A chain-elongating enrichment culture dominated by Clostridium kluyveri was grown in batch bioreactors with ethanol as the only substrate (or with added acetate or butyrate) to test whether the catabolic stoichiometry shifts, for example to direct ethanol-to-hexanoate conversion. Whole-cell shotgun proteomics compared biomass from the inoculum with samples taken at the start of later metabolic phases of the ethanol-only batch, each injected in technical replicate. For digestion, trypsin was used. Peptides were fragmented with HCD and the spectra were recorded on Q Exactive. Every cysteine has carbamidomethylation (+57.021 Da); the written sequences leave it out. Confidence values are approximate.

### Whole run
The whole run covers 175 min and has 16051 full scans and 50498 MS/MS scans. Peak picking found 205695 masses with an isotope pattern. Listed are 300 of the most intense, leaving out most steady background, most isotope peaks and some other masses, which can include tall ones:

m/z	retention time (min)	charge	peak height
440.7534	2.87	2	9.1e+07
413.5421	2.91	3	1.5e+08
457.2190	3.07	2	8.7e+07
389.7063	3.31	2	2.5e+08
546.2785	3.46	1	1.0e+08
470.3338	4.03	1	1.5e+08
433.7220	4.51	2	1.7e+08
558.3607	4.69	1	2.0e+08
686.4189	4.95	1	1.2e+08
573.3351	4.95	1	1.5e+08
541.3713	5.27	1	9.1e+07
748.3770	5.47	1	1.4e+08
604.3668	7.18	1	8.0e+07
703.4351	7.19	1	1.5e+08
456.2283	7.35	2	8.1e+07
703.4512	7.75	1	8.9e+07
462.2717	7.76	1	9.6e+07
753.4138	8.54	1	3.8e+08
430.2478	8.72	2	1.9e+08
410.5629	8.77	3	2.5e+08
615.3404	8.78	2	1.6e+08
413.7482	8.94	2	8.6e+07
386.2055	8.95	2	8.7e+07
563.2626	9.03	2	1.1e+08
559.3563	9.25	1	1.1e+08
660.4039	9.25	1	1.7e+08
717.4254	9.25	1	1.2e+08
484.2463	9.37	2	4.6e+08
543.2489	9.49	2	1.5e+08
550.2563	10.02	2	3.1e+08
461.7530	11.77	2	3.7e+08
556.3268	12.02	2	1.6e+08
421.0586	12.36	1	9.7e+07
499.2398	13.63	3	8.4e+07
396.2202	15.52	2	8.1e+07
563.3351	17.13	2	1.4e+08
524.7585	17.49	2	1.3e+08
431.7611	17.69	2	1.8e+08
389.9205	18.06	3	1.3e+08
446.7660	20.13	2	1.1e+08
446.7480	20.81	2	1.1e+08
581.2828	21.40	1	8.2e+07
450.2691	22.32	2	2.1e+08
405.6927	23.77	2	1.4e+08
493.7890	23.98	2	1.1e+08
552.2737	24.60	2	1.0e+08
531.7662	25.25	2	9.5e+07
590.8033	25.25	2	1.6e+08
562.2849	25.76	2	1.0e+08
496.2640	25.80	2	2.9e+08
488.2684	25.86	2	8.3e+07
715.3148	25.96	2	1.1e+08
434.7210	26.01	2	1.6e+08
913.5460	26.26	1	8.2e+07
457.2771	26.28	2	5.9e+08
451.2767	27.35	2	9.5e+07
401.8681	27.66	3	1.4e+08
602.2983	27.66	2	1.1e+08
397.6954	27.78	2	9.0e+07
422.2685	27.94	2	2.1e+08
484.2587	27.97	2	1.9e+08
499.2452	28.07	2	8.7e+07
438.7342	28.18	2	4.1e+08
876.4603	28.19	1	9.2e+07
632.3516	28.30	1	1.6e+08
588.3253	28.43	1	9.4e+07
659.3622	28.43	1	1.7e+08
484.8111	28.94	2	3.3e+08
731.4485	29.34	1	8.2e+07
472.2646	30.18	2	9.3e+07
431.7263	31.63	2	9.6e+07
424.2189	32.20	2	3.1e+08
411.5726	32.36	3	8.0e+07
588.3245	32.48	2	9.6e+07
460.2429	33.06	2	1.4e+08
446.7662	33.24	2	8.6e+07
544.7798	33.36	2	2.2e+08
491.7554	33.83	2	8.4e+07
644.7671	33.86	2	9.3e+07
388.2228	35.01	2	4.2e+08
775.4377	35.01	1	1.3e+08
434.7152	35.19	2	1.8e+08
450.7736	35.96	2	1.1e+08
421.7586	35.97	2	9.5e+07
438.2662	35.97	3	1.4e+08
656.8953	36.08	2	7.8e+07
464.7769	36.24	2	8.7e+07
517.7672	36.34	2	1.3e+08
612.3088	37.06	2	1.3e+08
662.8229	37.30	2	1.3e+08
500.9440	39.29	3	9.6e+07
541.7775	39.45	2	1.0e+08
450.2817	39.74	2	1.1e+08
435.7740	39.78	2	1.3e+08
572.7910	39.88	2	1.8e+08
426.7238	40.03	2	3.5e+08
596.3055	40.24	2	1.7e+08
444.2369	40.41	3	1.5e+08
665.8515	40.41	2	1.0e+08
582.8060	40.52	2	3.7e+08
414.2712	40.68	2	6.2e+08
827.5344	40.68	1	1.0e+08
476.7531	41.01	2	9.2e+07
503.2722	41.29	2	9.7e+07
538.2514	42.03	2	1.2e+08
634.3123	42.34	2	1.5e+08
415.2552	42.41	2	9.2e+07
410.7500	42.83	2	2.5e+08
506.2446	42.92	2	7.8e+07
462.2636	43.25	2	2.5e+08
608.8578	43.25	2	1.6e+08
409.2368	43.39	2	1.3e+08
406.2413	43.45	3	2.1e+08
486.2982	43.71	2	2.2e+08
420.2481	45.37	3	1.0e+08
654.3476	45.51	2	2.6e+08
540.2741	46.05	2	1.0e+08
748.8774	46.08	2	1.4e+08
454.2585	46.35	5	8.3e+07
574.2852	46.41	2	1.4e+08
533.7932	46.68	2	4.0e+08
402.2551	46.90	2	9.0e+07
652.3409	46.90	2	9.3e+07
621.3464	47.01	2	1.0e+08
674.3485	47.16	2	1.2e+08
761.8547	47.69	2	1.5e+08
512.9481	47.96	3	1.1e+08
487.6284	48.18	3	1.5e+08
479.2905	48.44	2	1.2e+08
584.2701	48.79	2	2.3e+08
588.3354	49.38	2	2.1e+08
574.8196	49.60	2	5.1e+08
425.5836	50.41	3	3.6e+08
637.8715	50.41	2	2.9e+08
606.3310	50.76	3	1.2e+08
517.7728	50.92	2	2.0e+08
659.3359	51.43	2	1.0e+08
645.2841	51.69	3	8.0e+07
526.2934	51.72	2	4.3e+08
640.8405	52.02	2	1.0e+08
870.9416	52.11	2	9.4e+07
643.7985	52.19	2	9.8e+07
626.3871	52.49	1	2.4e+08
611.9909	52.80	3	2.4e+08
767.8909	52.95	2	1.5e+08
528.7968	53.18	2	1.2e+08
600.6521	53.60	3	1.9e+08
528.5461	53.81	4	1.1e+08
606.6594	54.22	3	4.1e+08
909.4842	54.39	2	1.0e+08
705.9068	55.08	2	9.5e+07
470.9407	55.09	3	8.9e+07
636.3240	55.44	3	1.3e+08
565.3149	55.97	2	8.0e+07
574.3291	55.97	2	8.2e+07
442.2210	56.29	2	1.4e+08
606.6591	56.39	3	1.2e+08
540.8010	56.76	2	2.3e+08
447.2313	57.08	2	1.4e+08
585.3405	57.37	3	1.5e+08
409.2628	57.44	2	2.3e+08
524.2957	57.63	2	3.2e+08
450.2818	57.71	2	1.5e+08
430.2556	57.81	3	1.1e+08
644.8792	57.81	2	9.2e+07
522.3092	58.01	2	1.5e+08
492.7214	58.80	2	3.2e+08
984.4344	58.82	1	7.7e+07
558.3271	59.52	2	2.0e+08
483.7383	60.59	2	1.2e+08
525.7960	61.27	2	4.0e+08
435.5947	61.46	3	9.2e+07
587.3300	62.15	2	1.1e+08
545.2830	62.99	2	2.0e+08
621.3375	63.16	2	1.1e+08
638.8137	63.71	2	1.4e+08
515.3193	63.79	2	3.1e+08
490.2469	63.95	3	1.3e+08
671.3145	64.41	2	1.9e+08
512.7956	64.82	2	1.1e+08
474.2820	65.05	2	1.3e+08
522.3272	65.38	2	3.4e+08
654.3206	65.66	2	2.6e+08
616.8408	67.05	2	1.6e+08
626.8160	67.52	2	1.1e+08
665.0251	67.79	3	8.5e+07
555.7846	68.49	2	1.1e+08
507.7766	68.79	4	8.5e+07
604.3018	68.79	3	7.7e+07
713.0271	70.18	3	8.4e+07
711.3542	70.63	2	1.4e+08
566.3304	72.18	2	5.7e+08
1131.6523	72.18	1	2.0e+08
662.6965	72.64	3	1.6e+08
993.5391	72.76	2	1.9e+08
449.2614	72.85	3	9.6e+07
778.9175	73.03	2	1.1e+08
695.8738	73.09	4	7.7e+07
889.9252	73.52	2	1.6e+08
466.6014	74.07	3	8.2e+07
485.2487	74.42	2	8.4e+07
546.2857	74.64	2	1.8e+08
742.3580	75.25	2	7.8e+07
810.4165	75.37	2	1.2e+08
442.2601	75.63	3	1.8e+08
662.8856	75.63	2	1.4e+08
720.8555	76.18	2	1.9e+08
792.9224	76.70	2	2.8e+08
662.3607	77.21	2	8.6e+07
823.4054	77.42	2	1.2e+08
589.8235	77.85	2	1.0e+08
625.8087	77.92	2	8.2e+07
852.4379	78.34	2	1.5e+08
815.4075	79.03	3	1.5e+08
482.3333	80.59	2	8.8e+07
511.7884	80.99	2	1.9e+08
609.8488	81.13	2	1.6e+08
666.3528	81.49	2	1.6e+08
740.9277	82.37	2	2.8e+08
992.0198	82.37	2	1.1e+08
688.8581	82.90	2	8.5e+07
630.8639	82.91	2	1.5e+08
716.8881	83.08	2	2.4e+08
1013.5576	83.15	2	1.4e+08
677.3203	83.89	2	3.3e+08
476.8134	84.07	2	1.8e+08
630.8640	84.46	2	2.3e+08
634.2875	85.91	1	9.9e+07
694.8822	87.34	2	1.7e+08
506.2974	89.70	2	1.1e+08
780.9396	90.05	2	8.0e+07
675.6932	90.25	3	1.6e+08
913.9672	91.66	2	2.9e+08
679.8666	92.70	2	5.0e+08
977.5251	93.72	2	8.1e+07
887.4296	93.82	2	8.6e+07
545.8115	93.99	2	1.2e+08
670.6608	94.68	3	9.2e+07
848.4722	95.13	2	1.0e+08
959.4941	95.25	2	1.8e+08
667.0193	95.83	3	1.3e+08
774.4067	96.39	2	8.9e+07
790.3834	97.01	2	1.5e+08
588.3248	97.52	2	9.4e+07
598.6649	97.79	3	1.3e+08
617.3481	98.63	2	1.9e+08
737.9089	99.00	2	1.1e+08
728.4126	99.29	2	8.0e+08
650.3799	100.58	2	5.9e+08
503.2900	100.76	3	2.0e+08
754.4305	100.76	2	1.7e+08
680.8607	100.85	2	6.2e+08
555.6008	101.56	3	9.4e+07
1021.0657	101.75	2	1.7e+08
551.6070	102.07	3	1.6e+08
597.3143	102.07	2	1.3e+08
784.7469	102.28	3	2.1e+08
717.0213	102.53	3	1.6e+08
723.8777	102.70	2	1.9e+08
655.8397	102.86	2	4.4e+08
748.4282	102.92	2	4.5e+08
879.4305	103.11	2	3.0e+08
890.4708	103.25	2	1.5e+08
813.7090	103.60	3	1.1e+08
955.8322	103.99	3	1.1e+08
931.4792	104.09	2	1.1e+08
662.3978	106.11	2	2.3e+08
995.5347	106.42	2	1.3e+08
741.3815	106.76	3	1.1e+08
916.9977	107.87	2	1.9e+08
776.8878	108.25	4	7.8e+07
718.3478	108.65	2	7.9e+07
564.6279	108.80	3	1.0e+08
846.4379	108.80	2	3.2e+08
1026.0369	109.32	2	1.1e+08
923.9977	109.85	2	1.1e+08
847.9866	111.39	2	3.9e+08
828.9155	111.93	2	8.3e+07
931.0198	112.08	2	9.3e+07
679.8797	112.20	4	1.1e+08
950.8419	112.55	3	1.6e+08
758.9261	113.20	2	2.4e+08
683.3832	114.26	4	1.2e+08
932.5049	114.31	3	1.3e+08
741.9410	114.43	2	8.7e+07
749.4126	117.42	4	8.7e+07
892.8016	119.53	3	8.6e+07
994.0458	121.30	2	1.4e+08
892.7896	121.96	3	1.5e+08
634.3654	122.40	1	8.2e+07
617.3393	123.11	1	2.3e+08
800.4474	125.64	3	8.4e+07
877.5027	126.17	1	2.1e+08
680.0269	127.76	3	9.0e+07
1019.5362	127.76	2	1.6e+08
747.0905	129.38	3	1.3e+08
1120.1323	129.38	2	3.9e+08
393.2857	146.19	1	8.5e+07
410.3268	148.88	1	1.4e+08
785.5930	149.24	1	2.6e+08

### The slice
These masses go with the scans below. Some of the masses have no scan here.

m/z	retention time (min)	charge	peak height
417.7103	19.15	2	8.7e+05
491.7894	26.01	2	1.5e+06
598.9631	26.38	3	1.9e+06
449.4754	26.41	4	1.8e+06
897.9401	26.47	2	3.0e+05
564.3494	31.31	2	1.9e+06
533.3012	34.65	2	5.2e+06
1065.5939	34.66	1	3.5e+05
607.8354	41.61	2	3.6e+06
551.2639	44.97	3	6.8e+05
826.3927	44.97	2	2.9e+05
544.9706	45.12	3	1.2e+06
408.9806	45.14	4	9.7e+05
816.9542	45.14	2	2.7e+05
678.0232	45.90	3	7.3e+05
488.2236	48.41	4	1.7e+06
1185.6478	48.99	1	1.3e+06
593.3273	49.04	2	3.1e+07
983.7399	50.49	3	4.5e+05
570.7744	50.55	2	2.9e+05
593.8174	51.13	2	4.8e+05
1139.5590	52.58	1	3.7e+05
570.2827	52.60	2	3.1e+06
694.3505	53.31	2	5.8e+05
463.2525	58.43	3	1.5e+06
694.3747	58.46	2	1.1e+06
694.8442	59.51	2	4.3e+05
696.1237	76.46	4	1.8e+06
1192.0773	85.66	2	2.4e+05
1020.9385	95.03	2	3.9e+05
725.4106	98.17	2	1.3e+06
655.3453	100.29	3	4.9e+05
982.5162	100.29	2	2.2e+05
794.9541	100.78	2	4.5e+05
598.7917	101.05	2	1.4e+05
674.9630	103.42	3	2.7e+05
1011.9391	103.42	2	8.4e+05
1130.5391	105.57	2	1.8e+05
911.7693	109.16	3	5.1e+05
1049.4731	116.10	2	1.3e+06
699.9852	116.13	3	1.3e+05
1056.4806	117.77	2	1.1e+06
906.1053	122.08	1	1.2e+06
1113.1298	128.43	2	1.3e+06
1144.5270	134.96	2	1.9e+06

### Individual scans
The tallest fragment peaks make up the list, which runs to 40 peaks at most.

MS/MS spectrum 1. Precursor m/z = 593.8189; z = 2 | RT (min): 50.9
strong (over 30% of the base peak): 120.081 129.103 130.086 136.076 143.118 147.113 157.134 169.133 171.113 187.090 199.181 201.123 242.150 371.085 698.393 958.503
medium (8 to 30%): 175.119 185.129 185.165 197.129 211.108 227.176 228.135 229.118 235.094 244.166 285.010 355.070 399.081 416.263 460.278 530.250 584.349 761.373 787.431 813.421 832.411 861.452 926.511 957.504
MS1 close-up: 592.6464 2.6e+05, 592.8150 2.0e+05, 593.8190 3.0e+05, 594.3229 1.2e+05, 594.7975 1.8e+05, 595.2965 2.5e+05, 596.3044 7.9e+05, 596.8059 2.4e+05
Shortlist:
#1 GIALAEGN[Deamidated]EALK [0.95]
Fragment ions: {"129.10": "y1-H2O", "143.12": "a2", "242.15": "b3", "171.11": "b2", "147.11": "y1", "130.09": "y1-NH3", "761.37": "y7", "832.41": "y8", "460.28": "y4"}

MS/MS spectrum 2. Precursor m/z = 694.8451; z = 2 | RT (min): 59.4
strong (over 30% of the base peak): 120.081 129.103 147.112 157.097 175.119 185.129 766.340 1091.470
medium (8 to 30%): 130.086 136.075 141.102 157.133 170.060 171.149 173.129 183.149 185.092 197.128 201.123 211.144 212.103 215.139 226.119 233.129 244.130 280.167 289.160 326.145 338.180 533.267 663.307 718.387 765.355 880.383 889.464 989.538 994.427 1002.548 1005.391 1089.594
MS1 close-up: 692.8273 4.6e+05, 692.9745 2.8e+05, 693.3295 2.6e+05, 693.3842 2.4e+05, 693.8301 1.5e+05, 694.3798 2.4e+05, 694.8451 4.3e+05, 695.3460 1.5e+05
Shortlist:
#1 IAIPNNPSN[Deamidated]EYR [0.75]
#2 IAIPNN[Deamidated]PSNEYR [0.15]
Fragment ions for the leading candidate: {"1091.47": "y9", "185.13": "b2", "766.34": "y6", "175.12": "y1", "157.13": "a2", "994.43": "y8", "136.08": "Imm-Y", "326.15": "int PNN", "880.38": "y7", "338.18": "y2"}

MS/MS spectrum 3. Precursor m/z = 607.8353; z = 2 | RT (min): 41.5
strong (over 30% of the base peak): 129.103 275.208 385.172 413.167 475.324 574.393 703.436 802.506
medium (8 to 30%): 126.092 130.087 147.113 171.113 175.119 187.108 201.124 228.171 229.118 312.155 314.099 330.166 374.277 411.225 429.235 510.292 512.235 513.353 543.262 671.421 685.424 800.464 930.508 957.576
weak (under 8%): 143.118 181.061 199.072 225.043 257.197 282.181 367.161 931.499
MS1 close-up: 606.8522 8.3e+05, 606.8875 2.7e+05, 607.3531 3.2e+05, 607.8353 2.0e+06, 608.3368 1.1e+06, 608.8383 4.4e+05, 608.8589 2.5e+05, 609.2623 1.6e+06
Shortlist:
#1 [Gln->pyro-Glu]-QSDVVEVTVKK [0.99]
Fragment ions: {"385.17": "a4", "129.10": "y1-H2O", "703.44": "y6", "413.17": "b4", "802.51": "y7", "275.21": "y2", "475.32": "y4", "574.39": "y5", "147.11": "y1", "512.24": "b5", "314.10": "b3", "229.12": "int VE", "130.09": "y1-NH3", "312.16": "int EVT-H2O", "228.17": "int VK", "201.12": "int VT", "685.42": "y6-H2O", "374.28": "y3", "429.24": "int VEVT", "330.17": "int EVT", "199.07": "b2", "257.20": "y2-H2O", "181.06": "b2-H2O"}

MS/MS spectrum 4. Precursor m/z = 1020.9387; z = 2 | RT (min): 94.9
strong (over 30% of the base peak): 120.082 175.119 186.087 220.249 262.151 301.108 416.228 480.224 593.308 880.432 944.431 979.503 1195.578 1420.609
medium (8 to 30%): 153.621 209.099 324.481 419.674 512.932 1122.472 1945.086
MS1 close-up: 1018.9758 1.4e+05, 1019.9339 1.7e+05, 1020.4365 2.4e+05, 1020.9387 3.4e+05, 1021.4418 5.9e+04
Shortlist:
#1 ANFTGECSEVGMYLAM[Oxidation]SR at M+2 [0.90]
Fragment ions: {"186.09": "b2", "944.43": "y8", "880.43": "y8-CH4SO", "979.50": "y9-CH4SO", "480.22": "y4", "120.08": "Imm-F", "175.12": "y1", "416.23": "y4-CH4SO", "1195.58": "y11-CH4SO", "593.31": "y5", "262.15": "y2"}

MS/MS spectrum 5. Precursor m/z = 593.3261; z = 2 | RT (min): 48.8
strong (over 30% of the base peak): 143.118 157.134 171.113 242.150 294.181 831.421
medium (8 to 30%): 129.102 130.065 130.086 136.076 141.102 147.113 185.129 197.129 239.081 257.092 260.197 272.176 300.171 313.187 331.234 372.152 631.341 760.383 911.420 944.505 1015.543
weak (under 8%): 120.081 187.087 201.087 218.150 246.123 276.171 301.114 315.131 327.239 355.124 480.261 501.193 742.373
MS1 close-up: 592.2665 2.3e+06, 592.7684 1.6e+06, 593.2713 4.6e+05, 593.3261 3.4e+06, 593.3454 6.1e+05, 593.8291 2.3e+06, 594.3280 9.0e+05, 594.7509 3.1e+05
Compared with scan 1, the neutral mass is about 0.99 Da lighter. Shared peaks include scan 1's b2, b3 and y1. Shifted by that mass: scan 1's y7 to 760.38, y8 to 831.42.
Shortlist:
#1 GIALAEGNEALK [0.99]
Fragment ions: {"143.12": "a2", "171.11": "b2", "242.15": "b3", "831.42": "y8", "157.13": "int IA-CO", "631.34": "y6", "760.38": "y7", "129.10": "y1-H2O", "185.13": "int IA", "147.11": "y1", "944.51": "y9", "1015.54": "y10", "331.23": "y3", "130.09": "y1-NH3", "372.15": "int AEGN", "260.20": "y2", "201.09": "int AE", "301.11": "int EGN", "742.37": "y7-H2O", "315.13": "int NEA"}

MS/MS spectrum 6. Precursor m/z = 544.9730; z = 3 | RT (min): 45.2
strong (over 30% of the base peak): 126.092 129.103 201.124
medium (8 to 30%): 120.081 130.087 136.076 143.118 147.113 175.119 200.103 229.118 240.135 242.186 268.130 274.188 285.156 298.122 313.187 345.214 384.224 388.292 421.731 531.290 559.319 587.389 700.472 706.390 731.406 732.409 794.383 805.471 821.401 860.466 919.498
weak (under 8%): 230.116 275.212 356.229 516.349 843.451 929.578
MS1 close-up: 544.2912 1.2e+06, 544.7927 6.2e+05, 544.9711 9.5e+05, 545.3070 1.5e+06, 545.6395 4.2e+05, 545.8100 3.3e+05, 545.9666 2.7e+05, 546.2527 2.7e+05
Shortlist:
#1 LKSDMETQIAQLKK [0.99]
Fragment ions: {"129.10": "y1-H2O", "587.39": "y5", "147.11": "y1", "242.19": "b2", "700.47": "y6", "130.09": "y1-NH3", "388.29": "y3", "929.58": "y8", "516.35": "y4"}

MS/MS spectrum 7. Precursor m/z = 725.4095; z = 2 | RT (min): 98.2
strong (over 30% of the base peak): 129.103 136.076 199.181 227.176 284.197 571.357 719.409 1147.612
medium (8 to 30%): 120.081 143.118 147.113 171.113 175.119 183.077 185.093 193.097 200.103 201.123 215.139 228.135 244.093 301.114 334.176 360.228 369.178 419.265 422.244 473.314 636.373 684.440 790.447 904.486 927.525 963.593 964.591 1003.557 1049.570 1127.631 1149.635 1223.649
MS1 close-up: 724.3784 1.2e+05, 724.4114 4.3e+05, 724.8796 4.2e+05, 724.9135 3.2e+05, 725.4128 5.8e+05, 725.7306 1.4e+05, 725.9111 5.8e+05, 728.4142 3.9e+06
Shortlist:
#1 ILGYVNAPSLFQK [0.99]
Fragment ions: {"136.08": "Imm-Y", "199.18": "a2", "719.41": "y6", "227.18": "b2", "284.20": "b3", "129.10": "y1-H2O", "904.49": "y8", "143.12": "int LG-CO", "120.08": "Imm-F", "147.11": "y1", "1223.65": "y11", "334.18": "int LGY", "1003.56": "y9", "790.45": "y7", "422.24": "y3", "185.09": "int PS", "171.11": "int LG", "201.12": "int SL"}

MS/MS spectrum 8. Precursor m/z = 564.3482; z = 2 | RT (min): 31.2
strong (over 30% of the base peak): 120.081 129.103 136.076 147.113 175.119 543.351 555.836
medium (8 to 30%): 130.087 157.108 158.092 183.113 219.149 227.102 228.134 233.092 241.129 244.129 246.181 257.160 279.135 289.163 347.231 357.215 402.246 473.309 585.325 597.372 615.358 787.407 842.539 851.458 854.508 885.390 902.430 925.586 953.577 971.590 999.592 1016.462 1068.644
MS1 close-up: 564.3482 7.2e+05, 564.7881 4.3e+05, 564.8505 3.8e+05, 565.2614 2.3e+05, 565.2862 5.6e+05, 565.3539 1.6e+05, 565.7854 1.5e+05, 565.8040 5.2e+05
Shortlist:
#1 REVVIVSAVR [0.99]
Fragment ions: {"175.12": "y1", "555.84": "prec-NH3 2+", "842.54": "y8", "854.51": "b8", "971.59": "y9", "158.09": "y1-NH3", "357.22": "int VSAV", "157.11": "y1-H2O", "597.37": "b5", "257.16": "y2-NH3", "953.58": "b9", "925.59": "a9"}

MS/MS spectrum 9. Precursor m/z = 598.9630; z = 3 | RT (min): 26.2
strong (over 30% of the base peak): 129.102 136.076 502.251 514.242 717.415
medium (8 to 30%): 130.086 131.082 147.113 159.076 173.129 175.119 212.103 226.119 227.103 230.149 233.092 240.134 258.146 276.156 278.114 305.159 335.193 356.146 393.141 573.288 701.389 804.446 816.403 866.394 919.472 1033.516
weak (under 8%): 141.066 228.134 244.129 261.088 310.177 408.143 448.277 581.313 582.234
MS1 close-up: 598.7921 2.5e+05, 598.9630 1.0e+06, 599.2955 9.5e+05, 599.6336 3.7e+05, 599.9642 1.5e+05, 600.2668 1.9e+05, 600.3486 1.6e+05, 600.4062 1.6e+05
Shortlist:
#1 ASATKYDEIDKAPEEK [0.99]
Fragment ions: {"136.08": "Imm-Y", "129.10": "y1-H2O", "502.25": "y4", "147.11": "y1", "258.15": "y2-H2O", "276.16": "y2", "573.29": "y5", "130.09": "y1-NH3", "131.08": "a2", "159.08": "b2", "356.15": "int PEE", "816.40": "y7", "227.10": "int PE", "230.15": "int TK", "212.10": "b3-H2O", "701.39": "y6", "866.39": "b8", "141.07": "b2-H2O", "244.13": "int DK", "408.14": "int YDE"}

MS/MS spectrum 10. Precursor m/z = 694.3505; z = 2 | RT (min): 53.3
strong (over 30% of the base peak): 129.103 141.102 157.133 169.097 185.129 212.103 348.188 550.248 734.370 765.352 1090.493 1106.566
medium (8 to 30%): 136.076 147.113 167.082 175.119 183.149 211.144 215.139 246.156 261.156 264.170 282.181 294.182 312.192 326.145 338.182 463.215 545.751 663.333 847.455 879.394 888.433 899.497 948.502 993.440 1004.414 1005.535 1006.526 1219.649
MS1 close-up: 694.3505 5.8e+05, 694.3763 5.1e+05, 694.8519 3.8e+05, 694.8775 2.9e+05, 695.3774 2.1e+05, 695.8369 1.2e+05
Shortlist:
#1 IAIPNNPSNEYR [0.99]
Fragment ions: {"1090.49": "y9", "765.35": "y6", "185.13": "b2", "157.13": "a2", "326.15": "int PNN", "879.39": "y7", "175.12": "y1", "993.44": "y8", "338.18": "y2", "282.18": "int AIP", "136.08": "Imm-Y", "545.75": "y9 2+"}

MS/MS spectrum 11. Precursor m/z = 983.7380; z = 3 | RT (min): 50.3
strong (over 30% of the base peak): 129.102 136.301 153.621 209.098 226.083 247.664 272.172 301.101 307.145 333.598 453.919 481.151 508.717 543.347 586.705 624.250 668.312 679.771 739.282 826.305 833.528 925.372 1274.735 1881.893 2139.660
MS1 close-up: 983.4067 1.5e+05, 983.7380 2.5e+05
Shortlist:
#1 QNTNNINSNMNSSSSSAGSQVSDADMCK at M+1 [0.30]
#2 QNTNNINSN[Deamidated]MNSSSSSAGSQVSDADMCK [0.05]
#3 QNTNNINSNMN[Deamidated]SSSSSAGSQVSDADMCK [0.05]
#4 another sequence or form [0.60]
Fragment ions for the leading candidate: {"826.31": "y7", "129.10": "y1-H2O", "739.28": "y6", "925.37": "y8", "307.15": "y2", "624.25": "y5", "668.31": "b6-NH3", "226.08": "b2-NH3"}

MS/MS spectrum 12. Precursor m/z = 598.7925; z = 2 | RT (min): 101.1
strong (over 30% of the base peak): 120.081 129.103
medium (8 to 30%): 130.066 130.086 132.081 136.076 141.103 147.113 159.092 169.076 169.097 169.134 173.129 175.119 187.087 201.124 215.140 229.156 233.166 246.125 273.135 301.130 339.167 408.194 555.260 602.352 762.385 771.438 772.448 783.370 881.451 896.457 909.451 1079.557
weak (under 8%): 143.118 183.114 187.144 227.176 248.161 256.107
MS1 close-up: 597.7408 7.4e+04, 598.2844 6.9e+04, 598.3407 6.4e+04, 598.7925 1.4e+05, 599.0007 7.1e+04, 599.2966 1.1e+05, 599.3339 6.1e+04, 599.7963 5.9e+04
Shortlist:
#1 NWILDFCTK [0.99]
Fragment ions: {"120.08": "Imm-F", "129.10": "y1-H2O", "273.14": "a2", "159.09": "Imm-W", "147.11": "y1", "783.37": "y6", "408.19": "y3", "555.26": "y4", "130.09": "y1-NH3", "896.46": "y7", "301.13": "b2", "248.16": "y2"}

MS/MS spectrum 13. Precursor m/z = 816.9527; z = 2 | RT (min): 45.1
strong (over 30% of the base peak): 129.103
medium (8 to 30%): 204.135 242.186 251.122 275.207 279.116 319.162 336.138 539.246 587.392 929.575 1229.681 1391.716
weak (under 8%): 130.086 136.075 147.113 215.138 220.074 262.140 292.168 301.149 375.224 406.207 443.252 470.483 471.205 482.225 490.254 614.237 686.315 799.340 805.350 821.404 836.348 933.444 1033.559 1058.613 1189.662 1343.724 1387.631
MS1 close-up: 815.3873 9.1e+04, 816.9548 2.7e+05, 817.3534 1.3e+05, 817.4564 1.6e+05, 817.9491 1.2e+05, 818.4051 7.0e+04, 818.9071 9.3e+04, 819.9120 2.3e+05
The same neutral mass as scan 6, at another charge and at about the same time. Shared peaks include scan 6's b2, y1, y5 and y8.
Shortlist:
#1 LKSDMETQIAQLKK [0.99]
Fragment ions: {"129.10": "y1-H2O", "1391.72": "y12", "242.19": "b2", "587.39": "y5", "275.21": "y2", "929.58": "y8", "130.09": "y1-NH3", "147.11": "y1", "1058.61": "y9", "933.44": "b8", "686.32": "b6-H2O", "1189.66": "y10"}

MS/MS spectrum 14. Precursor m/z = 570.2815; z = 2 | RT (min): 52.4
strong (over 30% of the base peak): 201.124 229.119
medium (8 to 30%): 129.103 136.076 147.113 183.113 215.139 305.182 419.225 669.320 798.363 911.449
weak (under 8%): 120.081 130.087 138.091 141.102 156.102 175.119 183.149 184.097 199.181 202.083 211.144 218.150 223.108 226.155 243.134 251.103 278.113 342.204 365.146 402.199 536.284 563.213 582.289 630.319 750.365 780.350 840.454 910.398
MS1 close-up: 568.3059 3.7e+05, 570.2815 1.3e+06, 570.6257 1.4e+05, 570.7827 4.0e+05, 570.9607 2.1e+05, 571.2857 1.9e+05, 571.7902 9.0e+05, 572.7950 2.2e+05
Shortlist:
#1 DLLESYNSAK [0.99]
Fragment ions: {"201.12": "a2", "229.12": "b2", "669.32": "y6", "798.36": "y7", "911.45": "y8", "136.08": "Imm-Y", "129.10": "y1-H2O", "215.14": "int LE-CO", "419.23": "y4", "305.18": "y3", "147.11": "y1", "243.13": "int LE", "582.29": "y5", "780.35": "y7-H2O", "130.09": "y1-NH3", "218.15": "y2", "278.11": "int YN", "402.20": "y4-NH3", "202.08": "int NS", "342.20": "b3", "223.11": "int SY-CO", "251.10": "int SY", "365.15": "int SYN"}

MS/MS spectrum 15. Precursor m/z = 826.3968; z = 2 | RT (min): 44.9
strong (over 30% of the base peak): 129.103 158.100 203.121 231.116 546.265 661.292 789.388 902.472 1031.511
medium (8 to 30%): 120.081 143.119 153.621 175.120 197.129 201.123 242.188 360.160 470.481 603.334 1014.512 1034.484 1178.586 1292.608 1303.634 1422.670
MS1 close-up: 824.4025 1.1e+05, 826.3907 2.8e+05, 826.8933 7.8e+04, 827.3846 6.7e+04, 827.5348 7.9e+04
Shortlist:
#1 MVENFEIKDEQNR [0.90]
Fragment ions: {"203.12": "a2", "902.47": "y7", "661.29": "y5", "1031.51": "y8", "789.39": "y6", "231.12": "b2", "546.27": "y4", "120.08": "Imm-F", "360.16": "b3", "242.19": "int IK", "1178.59": "y9", "175.12": "y1"}

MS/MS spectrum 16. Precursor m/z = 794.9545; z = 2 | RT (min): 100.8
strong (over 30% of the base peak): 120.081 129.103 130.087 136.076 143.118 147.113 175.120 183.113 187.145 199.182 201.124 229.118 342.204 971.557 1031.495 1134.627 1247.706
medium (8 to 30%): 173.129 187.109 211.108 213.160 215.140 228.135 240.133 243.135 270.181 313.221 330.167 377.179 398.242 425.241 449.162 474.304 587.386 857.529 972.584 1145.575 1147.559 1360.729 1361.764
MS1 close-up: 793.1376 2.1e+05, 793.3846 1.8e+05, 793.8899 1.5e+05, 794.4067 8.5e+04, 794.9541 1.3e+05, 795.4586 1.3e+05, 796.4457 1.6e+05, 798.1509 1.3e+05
Shortlist:
#1 EVIIYNGNVISLVR [0.98]
Fragment ions: {"229.12": "b2", "1134.63": "y10", "201.12": "a2", "136.08": "Imm-Y", "175.12": "y1", "971.56": "y9", "1247.71": "y11", "342.20": "b3", "474.30": "y4", "857.53": "y8", "587.39": "y5", "213.16": "int VI", "211.11": "b2-H2O"}

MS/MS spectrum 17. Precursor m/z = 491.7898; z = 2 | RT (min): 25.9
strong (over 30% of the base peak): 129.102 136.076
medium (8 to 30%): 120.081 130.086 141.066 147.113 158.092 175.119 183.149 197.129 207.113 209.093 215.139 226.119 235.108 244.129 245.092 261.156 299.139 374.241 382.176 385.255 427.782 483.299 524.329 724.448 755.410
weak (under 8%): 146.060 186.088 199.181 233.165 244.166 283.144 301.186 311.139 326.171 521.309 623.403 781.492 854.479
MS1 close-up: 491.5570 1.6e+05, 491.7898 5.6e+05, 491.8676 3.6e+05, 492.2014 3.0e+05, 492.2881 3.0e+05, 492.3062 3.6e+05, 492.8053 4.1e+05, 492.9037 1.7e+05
Shortlist:
#1 KVAYFINK [0.99]
Fragment ions: {"129.10": "y1-H2O", "136.08": "Imm-Y", "261.16": "y2", "147.11": "y1", "120.08": "Imm-F", "130.09": "y1-NH3", "755.41": "y6", "382.18": "int AYF", "244.13": "y2-NH3", "374.24": "y3", "521.31": "y4", "854.48": "y7"}

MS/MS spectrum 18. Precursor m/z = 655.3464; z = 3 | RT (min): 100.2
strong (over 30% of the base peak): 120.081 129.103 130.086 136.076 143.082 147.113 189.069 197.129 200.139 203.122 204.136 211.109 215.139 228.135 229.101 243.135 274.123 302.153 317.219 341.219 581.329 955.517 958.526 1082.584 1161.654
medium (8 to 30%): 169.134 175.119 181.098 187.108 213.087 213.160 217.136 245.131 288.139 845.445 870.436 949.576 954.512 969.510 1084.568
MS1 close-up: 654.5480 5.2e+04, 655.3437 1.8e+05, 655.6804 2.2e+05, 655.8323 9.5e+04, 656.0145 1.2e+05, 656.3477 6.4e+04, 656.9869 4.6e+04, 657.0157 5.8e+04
Shortlist:
#1 AAMVGMLEPDYKEVILGK [0.90]
Fragment ions: {"129.10": "y1-H2O", "1161.65": "y10", "136.08": "Imm-Y", "204.14": "y2", "274.12": "b3", "581.33": "y10 2+", "147.11": "y1", "130.09": "y1-NH3", "302.15": "int AMV", "317.22": "y3", "143.08": "b2", "949.58": "y8", "187.11": "y2-NH3", "288.14": "int MVG"}

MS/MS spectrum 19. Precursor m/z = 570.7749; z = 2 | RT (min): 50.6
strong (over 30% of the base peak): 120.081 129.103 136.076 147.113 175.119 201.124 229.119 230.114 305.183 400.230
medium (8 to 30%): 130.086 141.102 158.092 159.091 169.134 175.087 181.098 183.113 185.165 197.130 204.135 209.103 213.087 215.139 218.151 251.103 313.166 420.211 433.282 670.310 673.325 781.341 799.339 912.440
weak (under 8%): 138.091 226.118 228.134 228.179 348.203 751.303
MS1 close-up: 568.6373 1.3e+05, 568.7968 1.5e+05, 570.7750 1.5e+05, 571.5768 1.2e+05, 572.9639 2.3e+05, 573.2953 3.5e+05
Relative to scan 14, the neutral mass is about 0.99 Da heavier. Shared peaks include that scan's b2, y1, y2 and y3. Shifted by that mass: scan 14's y4 to 420.21, y6 to 670.31, y7 to 799.34, y8 to 912.44.
Shortlist:
#1 DLLESYN[Deamidated]SAK [0.99]
Fragment ions: {"201.12": "a2", "129.10": "y1-H2O", "136.08": "Imm-Y", "229.12": "b2", "305.18": "y3", "147.11": "y1", "251.10": "int SY", "420.21": "y4", "670.31": "y6", "130.09": "y1-NH3", "218.15": "y2", "912.44": "y8", "799.34": "y7", "781.34": "y7-H2O"}

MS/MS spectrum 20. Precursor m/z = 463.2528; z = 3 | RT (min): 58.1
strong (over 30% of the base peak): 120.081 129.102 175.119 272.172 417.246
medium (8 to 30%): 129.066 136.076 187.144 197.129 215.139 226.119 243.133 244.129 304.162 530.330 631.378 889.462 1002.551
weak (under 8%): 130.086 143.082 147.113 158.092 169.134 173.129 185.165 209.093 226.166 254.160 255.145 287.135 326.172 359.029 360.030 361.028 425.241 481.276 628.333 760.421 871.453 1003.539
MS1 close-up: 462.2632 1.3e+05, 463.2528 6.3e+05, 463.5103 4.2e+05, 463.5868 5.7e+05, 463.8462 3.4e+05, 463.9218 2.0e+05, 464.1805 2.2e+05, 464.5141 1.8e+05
Shortlist:
#1 AADKLEETILER [0.99]
Fragment ions: {"175.12": "y1", "417.25": "y3", "530.33": "y4", "304.16": "y2", "631.38": "y5", "889.46": "y7", "1002.55": "y8", "143.08": "b2", "158.09": "y1-NH3", "760.42": "y6", "287.14": "y2-NH3", "481.28": "b5-H2O", "628.33": "b6", "871.45": "y7-H2O"}

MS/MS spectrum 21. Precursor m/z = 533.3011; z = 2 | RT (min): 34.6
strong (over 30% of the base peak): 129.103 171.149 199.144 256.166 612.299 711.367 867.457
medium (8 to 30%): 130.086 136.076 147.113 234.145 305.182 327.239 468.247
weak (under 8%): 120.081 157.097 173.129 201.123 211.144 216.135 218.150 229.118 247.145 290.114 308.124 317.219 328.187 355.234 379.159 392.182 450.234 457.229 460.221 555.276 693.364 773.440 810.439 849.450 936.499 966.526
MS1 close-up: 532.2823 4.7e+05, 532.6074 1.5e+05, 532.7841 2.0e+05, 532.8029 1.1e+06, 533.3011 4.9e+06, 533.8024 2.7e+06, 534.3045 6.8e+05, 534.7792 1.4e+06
Shortlist:
#1 VVGVVGSYASK [0.99]
Fragment ions: {"171.15": "a2", "867.46": "y9", "256.17": "b3", "129.10": "y1-H2O", "711.37": "y7", "199.14": "b2", "612.30": "y6", "136.08": "Imm-Y", "234.15": "y2", "327.24": "a4", "305.18": "y3", "147.11": "y1", "468.25": "y4", "130.09": "y1-NH3", "555.28": "y5", "355.23": "b4", "379.16": "int GSYA", "966.53": "y10", "157.10": "int VG", "290.11": "int GSY-H2O", "450.23": "y4-H2O", "308.12": "int GSY", "849.45": "y9-H2O", "216.14": "y2-H2O", "693.36": "y7-H2O", "810.44": "y8"}

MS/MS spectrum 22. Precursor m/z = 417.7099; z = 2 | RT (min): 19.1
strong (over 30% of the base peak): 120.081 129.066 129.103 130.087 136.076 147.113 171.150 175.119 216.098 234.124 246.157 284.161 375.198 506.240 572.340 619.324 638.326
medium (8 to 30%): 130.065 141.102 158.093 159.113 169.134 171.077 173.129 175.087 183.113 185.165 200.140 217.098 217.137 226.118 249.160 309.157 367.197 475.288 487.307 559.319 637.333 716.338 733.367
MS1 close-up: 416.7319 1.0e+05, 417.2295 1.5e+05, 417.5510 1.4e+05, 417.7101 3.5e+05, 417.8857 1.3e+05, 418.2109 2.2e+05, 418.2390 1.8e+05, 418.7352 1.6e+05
Shortlist:
#1 TNLMEAR [0.98]
Fragment ions: {"175.12": "y1", "619.32": "y5", "246.16": "y2", "506.24": "y4", "216.10": "b2", "375.20": "y3", "158.09": "y1-NH3", "733.37": "y6", "716.34": "y6-NH3"}

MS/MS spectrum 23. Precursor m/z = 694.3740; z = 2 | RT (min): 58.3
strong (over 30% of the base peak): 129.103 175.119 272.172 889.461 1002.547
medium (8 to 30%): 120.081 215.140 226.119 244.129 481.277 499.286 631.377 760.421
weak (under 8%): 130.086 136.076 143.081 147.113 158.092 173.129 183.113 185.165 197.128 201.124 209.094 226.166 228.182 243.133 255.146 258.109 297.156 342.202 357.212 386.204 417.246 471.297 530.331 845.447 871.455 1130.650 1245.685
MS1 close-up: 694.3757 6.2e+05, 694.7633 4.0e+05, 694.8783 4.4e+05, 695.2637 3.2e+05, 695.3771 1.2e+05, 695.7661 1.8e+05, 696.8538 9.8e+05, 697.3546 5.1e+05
The same neutral mass as scan 20, at another charge and at about the same time. Recurring here: scan 20's b2, y1, y3, y4, y5, y6, y7 and y8.
Shortlist:
#1 AADKLEETILER [0.99]
Fragment ions: {"889.46": "y7", "1002.55": "y8", "175.12": "y1", "244.13": "int DK", "760.42": "y6", "215.14": "int TI", "499.29": "b5", "631.38": "y5", "481.28": "b5-H2O", "243.13": "int LE", "258.11": "b3", "158.09": "y1-NH3", "143.08": "b2", "530.33": "y4", "471.30": "a5", "386.20": "b4", "417.25": "y3", "197.13": "int TI-H2O", "1245.69": "y10", "1130.65": "y9", "871.46": "y7-H2O", "357.21": "int DKL"}

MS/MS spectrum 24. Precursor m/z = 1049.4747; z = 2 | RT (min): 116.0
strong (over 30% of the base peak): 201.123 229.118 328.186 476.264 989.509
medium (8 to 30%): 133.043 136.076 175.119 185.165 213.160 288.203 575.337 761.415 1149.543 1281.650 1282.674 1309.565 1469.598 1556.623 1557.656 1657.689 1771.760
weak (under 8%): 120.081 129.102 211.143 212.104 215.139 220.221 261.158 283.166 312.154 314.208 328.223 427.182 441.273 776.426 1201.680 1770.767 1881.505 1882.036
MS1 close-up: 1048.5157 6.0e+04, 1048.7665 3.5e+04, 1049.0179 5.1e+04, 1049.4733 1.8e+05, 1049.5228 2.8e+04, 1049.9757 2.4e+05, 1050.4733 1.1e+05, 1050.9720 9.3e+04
Shortlist:
#1 DLVITSCCCPMWVGMLR [0.99]
Fragment ions: {"229.12": "b2", "328.19": "b3", "201.12": "a2", "989.51": "y8", "476.26": "y4", "1657.69": "y13", "1556.62": "y12", "575.34": "y5", "1309.57": "y10", "175.12": "y1", "1149.54": "y9", "1469.60": "y11", "761.42": "y6", "288.20": "y2", "213.16": "int LV", "185.17": "int LV-CO", "133.04": "Imm-C(cam)", "1771.76": "y14 M+1", "215.14": "int IT", "441.27": "b4", "1770.77": "y14", "314.21": "int VIT"}

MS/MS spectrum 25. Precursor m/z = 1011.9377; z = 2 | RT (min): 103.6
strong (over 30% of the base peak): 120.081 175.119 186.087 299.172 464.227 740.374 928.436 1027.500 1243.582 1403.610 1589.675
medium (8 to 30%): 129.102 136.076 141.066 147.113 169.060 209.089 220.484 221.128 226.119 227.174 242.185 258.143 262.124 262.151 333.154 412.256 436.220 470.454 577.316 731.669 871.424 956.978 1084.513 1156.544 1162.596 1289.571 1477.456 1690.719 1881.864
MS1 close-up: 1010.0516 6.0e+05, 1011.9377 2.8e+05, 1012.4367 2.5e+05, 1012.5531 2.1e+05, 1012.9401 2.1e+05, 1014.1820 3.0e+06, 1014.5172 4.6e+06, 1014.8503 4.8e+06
Shortlist:
#1 ANFTGECSEVGMYLAMSR [0.99]
Fragment ions: {"928.44": "y8", "186.09": "b2", "1027.50": "y9", "1243.58": "y11", "120.08": "Imm-F", "1403.61": "y12", "1589.68": "y14", "464.23": "y4", "175.12": "y1", "740.37": "y6", "1690.72": "y15", "1156.54": "y10", "333.15": "b3", "169.06": "b2-NH3", "262.15": "y2", "577.32": "y5", "871.42": "y7", "136.08": "Imm-Y"}

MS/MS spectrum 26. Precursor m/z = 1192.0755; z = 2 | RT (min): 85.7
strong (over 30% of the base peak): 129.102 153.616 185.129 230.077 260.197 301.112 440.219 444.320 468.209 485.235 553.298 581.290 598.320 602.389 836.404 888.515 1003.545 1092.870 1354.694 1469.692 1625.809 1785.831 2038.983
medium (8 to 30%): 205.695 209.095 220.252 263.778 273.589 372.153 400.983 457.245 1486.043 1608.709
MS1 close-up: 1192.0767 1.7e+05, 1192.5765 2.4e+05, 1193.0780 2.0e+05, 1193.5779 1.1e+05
Shortlist:
#1 IAADNICGVDSTYDGTQGTAIIK [0.99]
Fragment ions: {"468.21": "b5-NH3", "888.52": "y9", "485.24": "b5", "598.32": "b6", "602.39": "y6", "1785.83": "y17", "1354.69": "y13", "1003.55": "y10", "444.32": "y4", "260.20": "y2", "1625.81": "y16", "185.13": "b2", "230.08": "int DN", "129.10": "y1-H2O", "581.29": "b6-NH3", "372.15": "int AADN", "457.25": "a5"}

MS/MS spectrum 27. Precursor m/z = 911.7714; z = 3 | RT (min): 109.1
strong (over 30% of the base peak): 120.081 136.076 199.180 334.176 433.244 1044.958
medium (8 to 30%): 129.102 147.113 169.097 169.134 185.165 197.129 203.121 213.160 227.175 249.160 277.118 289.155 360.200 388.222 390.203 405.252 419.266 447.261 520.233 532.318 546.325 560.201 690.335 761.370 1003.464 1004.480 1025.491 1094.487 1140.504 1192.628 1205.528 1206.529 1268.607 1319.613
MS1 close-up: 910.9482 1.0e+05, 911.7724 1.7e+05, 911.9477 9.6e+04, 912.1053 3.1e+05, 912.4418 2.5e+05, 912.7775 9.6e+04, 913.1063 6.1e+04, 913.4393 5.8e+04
Shortlist:
#1 IGYIVVPSEMDNFKDTYAAVCGAGR [0.90]
Fragment ions: {"136.08": "Imm-Y", "334.18": "b3", "1044.96": "y19 2+", "433.24": "int GYIV", "120.08": "Imm-F", "1140.50": "y11", "1268.61": "y12", "1094.49": "y20 2+", "520.23": "y5", "761.37": "y8", "169.13": "int VP-CO", "1025.49": "y10", "185.17": "int IV-CO", "197.13": "int VP", "213.16": "int IV", "419.27": "a4", "690.34": "y7", "560.20": "int PSEMD", "447.26": "b4", "360.20": "y4", "546.33": "b5"}

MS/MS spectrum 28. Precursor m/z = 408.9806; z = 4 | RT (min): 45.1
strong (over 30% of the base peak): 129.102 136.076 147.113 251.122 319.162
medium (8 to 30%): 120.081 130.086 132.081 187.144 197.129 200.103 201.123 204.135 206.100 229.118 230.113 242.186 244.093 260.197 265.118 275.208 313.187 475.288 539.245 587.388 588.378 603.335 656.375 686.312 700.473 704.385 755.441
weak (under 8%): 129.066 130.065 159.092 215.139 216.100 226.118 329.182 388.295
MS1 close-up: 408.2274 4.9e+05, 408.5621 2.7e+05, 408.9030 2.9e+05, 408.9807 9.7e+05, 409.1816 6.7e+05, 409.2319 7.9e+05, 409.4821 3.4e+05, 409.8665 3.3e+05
The same neutral mass as scan 13, at another charge and at about the same time. Shared peaks include scan 13's b2, y1, y2 and y5.
Shortlist:
#1 LKSDMETQIAQLKK [0.90]
Fragment ions: {"129.10": "y1-H2O", "147.11": "y1", "130.09": "y1-NH3", "587.39": "y5", "686.31": "b6-H2O", "242.19": "b2", "700.47": "y6", "275.21": "y2", "313.19": "int QIA", "388.30": "y3"}

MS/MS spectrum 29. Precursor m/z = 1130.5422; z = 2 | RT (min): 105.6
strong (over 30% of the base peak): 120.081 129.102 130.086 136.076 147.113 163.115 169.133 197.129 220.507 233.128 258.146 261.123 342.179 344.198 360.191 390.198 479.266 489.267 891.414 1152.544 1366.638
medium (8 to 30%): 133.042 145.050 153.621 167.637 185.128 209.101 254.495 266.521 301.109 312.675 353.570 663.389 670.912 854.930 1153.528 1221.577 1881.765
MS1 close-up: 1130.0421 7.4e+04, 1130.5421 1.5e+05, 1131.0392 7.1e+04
Shortlist:
#1 YPVFTQGTNVNFCEIVNEK at M+1 [0.80]
#2 YPVFTQGTN[Deamidated]VNFCEIVNEK [0.05]
#3 another sequence or form [0.15]
Fragment ions for the leading candidate: {"261.12": "b2", "390.20": "y3", "129.10": "y1-H2O", "197.13": "int PV", "169.13": "int PV-CO", "360.19": "b3", "136.08": "Imm-Y", "489.27": "y4", "120.08": "Imm-F", "1152.54": "y9", "130.09": "y1-NH3", "258.15": "y2-H2O", "147.11": "y1", "344.20": "int PVF", "342.18": "b3-H2O", "233.13": "a2", "891.41": "y7", "1221.58": "b11", "133.04": "Imm-C(cam)"}

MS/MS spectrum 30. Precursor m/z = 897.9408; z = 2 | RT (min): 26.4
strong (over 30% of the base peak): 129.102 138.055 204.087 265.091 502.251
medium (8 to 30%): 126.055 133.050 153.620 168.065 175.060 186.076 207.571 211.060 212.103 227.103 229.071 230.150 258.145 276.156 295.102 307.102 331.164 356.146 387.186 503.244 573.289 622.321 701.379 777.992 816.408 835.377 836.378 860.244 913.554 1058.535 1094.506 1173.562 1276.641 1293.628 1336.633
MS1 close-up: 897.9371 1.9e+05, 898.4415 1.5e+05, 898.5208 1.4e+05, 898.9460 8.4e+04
The same neutral mass as scan 9, at another charge and at about the same time. Shared peaks include that scan's y2, y4, y5, y6 and y7.
Shortlist:
#1 ASATKYDEIDKAPEEK [0.99]
Fragment ions: {"502.25": "y4", "129.10": "y1-H2O", "1173.56": "y10", "212.10": "b3-H2O", "276.16": "y2", "1336.63": "y11", "701.38": "y6", "331.16": "b4", "387.19": "y3-H2O", "573.29": "y5", "258.15": "y2-H2O", "356.15": "int PEE", "1058.54": "y9", "1293.63": "b12", "622.32": "b6", "1094.51": "b10", "816.41": "y7"}

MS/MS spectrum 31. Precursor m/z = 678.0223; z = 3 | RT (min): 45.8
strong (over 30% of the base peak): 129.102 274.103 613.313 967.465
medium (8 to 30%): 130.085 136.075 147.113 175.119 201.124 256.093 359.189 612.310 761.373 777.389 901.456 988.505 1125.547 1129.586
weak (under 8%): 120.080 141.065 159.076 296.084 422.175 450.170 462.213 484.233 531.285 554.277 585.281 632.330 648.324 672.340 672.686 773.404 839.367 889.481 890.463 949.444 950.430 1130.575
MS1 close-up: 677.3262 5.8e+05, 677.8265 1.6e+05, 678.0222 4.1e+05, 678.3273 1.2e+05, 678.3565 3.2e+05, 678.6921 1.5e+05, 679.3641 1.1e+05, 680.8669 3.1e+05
Shortlist:
#1 QGSGHTLIIHSQNEEIIR [0.90]
Fragment ions: {"256.09": "b3-NH3", "988.51": "y8", "175.12": "y1", "777.39": "b8-NH3", "1125.55": "y9", "901.46": "y7", "672.34": "prec-NH3 3+", "773.40": "y6", "890.46": "b9-NH3", "554.28": "y9-H2O 2+", "889.48": "b9-H2O", "450.17": "b5-NH3"}

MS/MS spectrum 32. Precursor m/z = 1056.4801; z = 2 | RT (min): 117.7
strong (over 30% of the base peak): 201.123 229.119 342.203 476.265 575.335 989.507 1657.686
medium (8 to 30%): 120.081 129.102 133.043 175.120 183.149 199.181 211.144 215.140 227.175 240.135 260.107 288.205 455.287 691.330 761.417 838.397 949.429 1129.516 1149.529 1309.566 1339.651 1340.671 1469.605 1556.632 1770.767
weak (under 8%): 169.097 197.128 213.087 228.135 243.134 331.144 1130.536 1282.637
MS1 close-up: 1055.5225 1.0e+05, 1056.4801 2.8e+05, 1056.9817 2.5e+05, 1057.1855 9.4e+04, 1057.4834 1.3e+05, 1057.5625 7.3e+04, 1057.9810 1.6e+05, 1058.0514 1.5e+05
Shortlist: none found

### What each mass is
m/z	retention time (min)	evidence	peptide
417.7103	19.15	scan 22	TNLMEAR
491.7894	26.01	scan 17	KVAYFINK
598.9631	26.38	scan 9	ASATKYDEIDKAPEEK
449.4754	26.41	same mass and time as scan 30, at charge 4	ASATKYDEIDKAPEEK
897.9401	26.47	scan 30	ASATKYDEIDKAPEEK
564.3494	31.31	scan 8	REVVIVSAVR
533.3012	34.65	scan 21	VVGVVGSYASK
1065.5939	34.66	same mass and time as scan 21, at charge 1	VVGVVGSYASK
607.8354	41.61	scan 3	[Gln->pyro-Glu]-QSDVVEVTVKK
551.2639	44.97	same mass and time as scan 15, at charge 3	MVENFEIKDEQNR
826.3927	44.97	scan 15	MVENFEIKDEQNR
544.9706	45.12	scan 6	LKSDMETQIAQLKK
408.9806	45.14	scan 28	LKSDMETQIAQLKK
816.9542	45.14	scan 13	LKSDMETQIAQLKK
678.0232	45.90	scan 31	QGSGHTLIIHSQNEEIIR
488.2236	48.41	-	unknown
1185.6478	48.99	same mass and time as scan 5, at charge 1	GIALAEGNEALK
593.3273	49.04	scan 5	GIALAEGNEALK
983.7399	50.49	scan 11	QNTNNINSNMNSSSSSAGSQVSDADMCK at M+1 (only a guess)
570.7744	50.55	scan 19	DLLESYN[Deamidated]SAK
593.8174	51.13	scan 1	GIALAEGN[Deamidated]EALK
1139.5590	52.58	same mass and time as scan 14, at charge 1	DLLESYNSAK
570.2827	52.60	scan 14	DLLESYNSAK
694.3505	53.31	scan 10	IAIPNNPSNEYR
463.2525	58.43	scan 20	AADKLEETILER
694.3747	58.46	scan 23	AADKLEETILER
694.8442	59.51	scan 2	IAIPNNPSN[Deamidated]EYR (site uncertain)
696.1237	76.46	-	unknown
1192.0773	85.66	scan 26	IAADNICGVDSTYDGTQGTAIIK
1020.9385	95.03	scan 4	ANFTGECSEVGMYLAM[Oxidation]SR at M+2
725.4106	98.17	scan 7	ILGYVNAPSLFQK
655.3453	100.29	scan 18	AAMVGMLEPDYKEVILGK
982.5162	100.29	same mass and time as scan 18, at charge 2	AAMVGMLEPDYKEVILGK
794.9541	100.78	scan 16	EVIIYNGNVISLVR
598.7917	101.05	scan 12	NWILDFCTK
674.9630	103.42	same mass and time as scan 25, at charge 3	ANFTGECSEVGMYLAMSR
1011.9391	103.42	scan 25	ANFTGECSEVGMYLAMSR
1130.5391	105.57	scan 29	YPVFTQGTNVNFCEIVNEK at M+1 (uncertain)
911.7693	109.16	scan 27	IGYIVVPSEMDNFKDTYAAVCGAGR
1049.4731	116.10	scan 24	DLVITSCCCPMWVGMLR
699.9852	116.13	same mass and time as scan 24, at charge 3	DLVITSCCCPMWVGMLR
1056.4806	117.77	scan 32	unknown
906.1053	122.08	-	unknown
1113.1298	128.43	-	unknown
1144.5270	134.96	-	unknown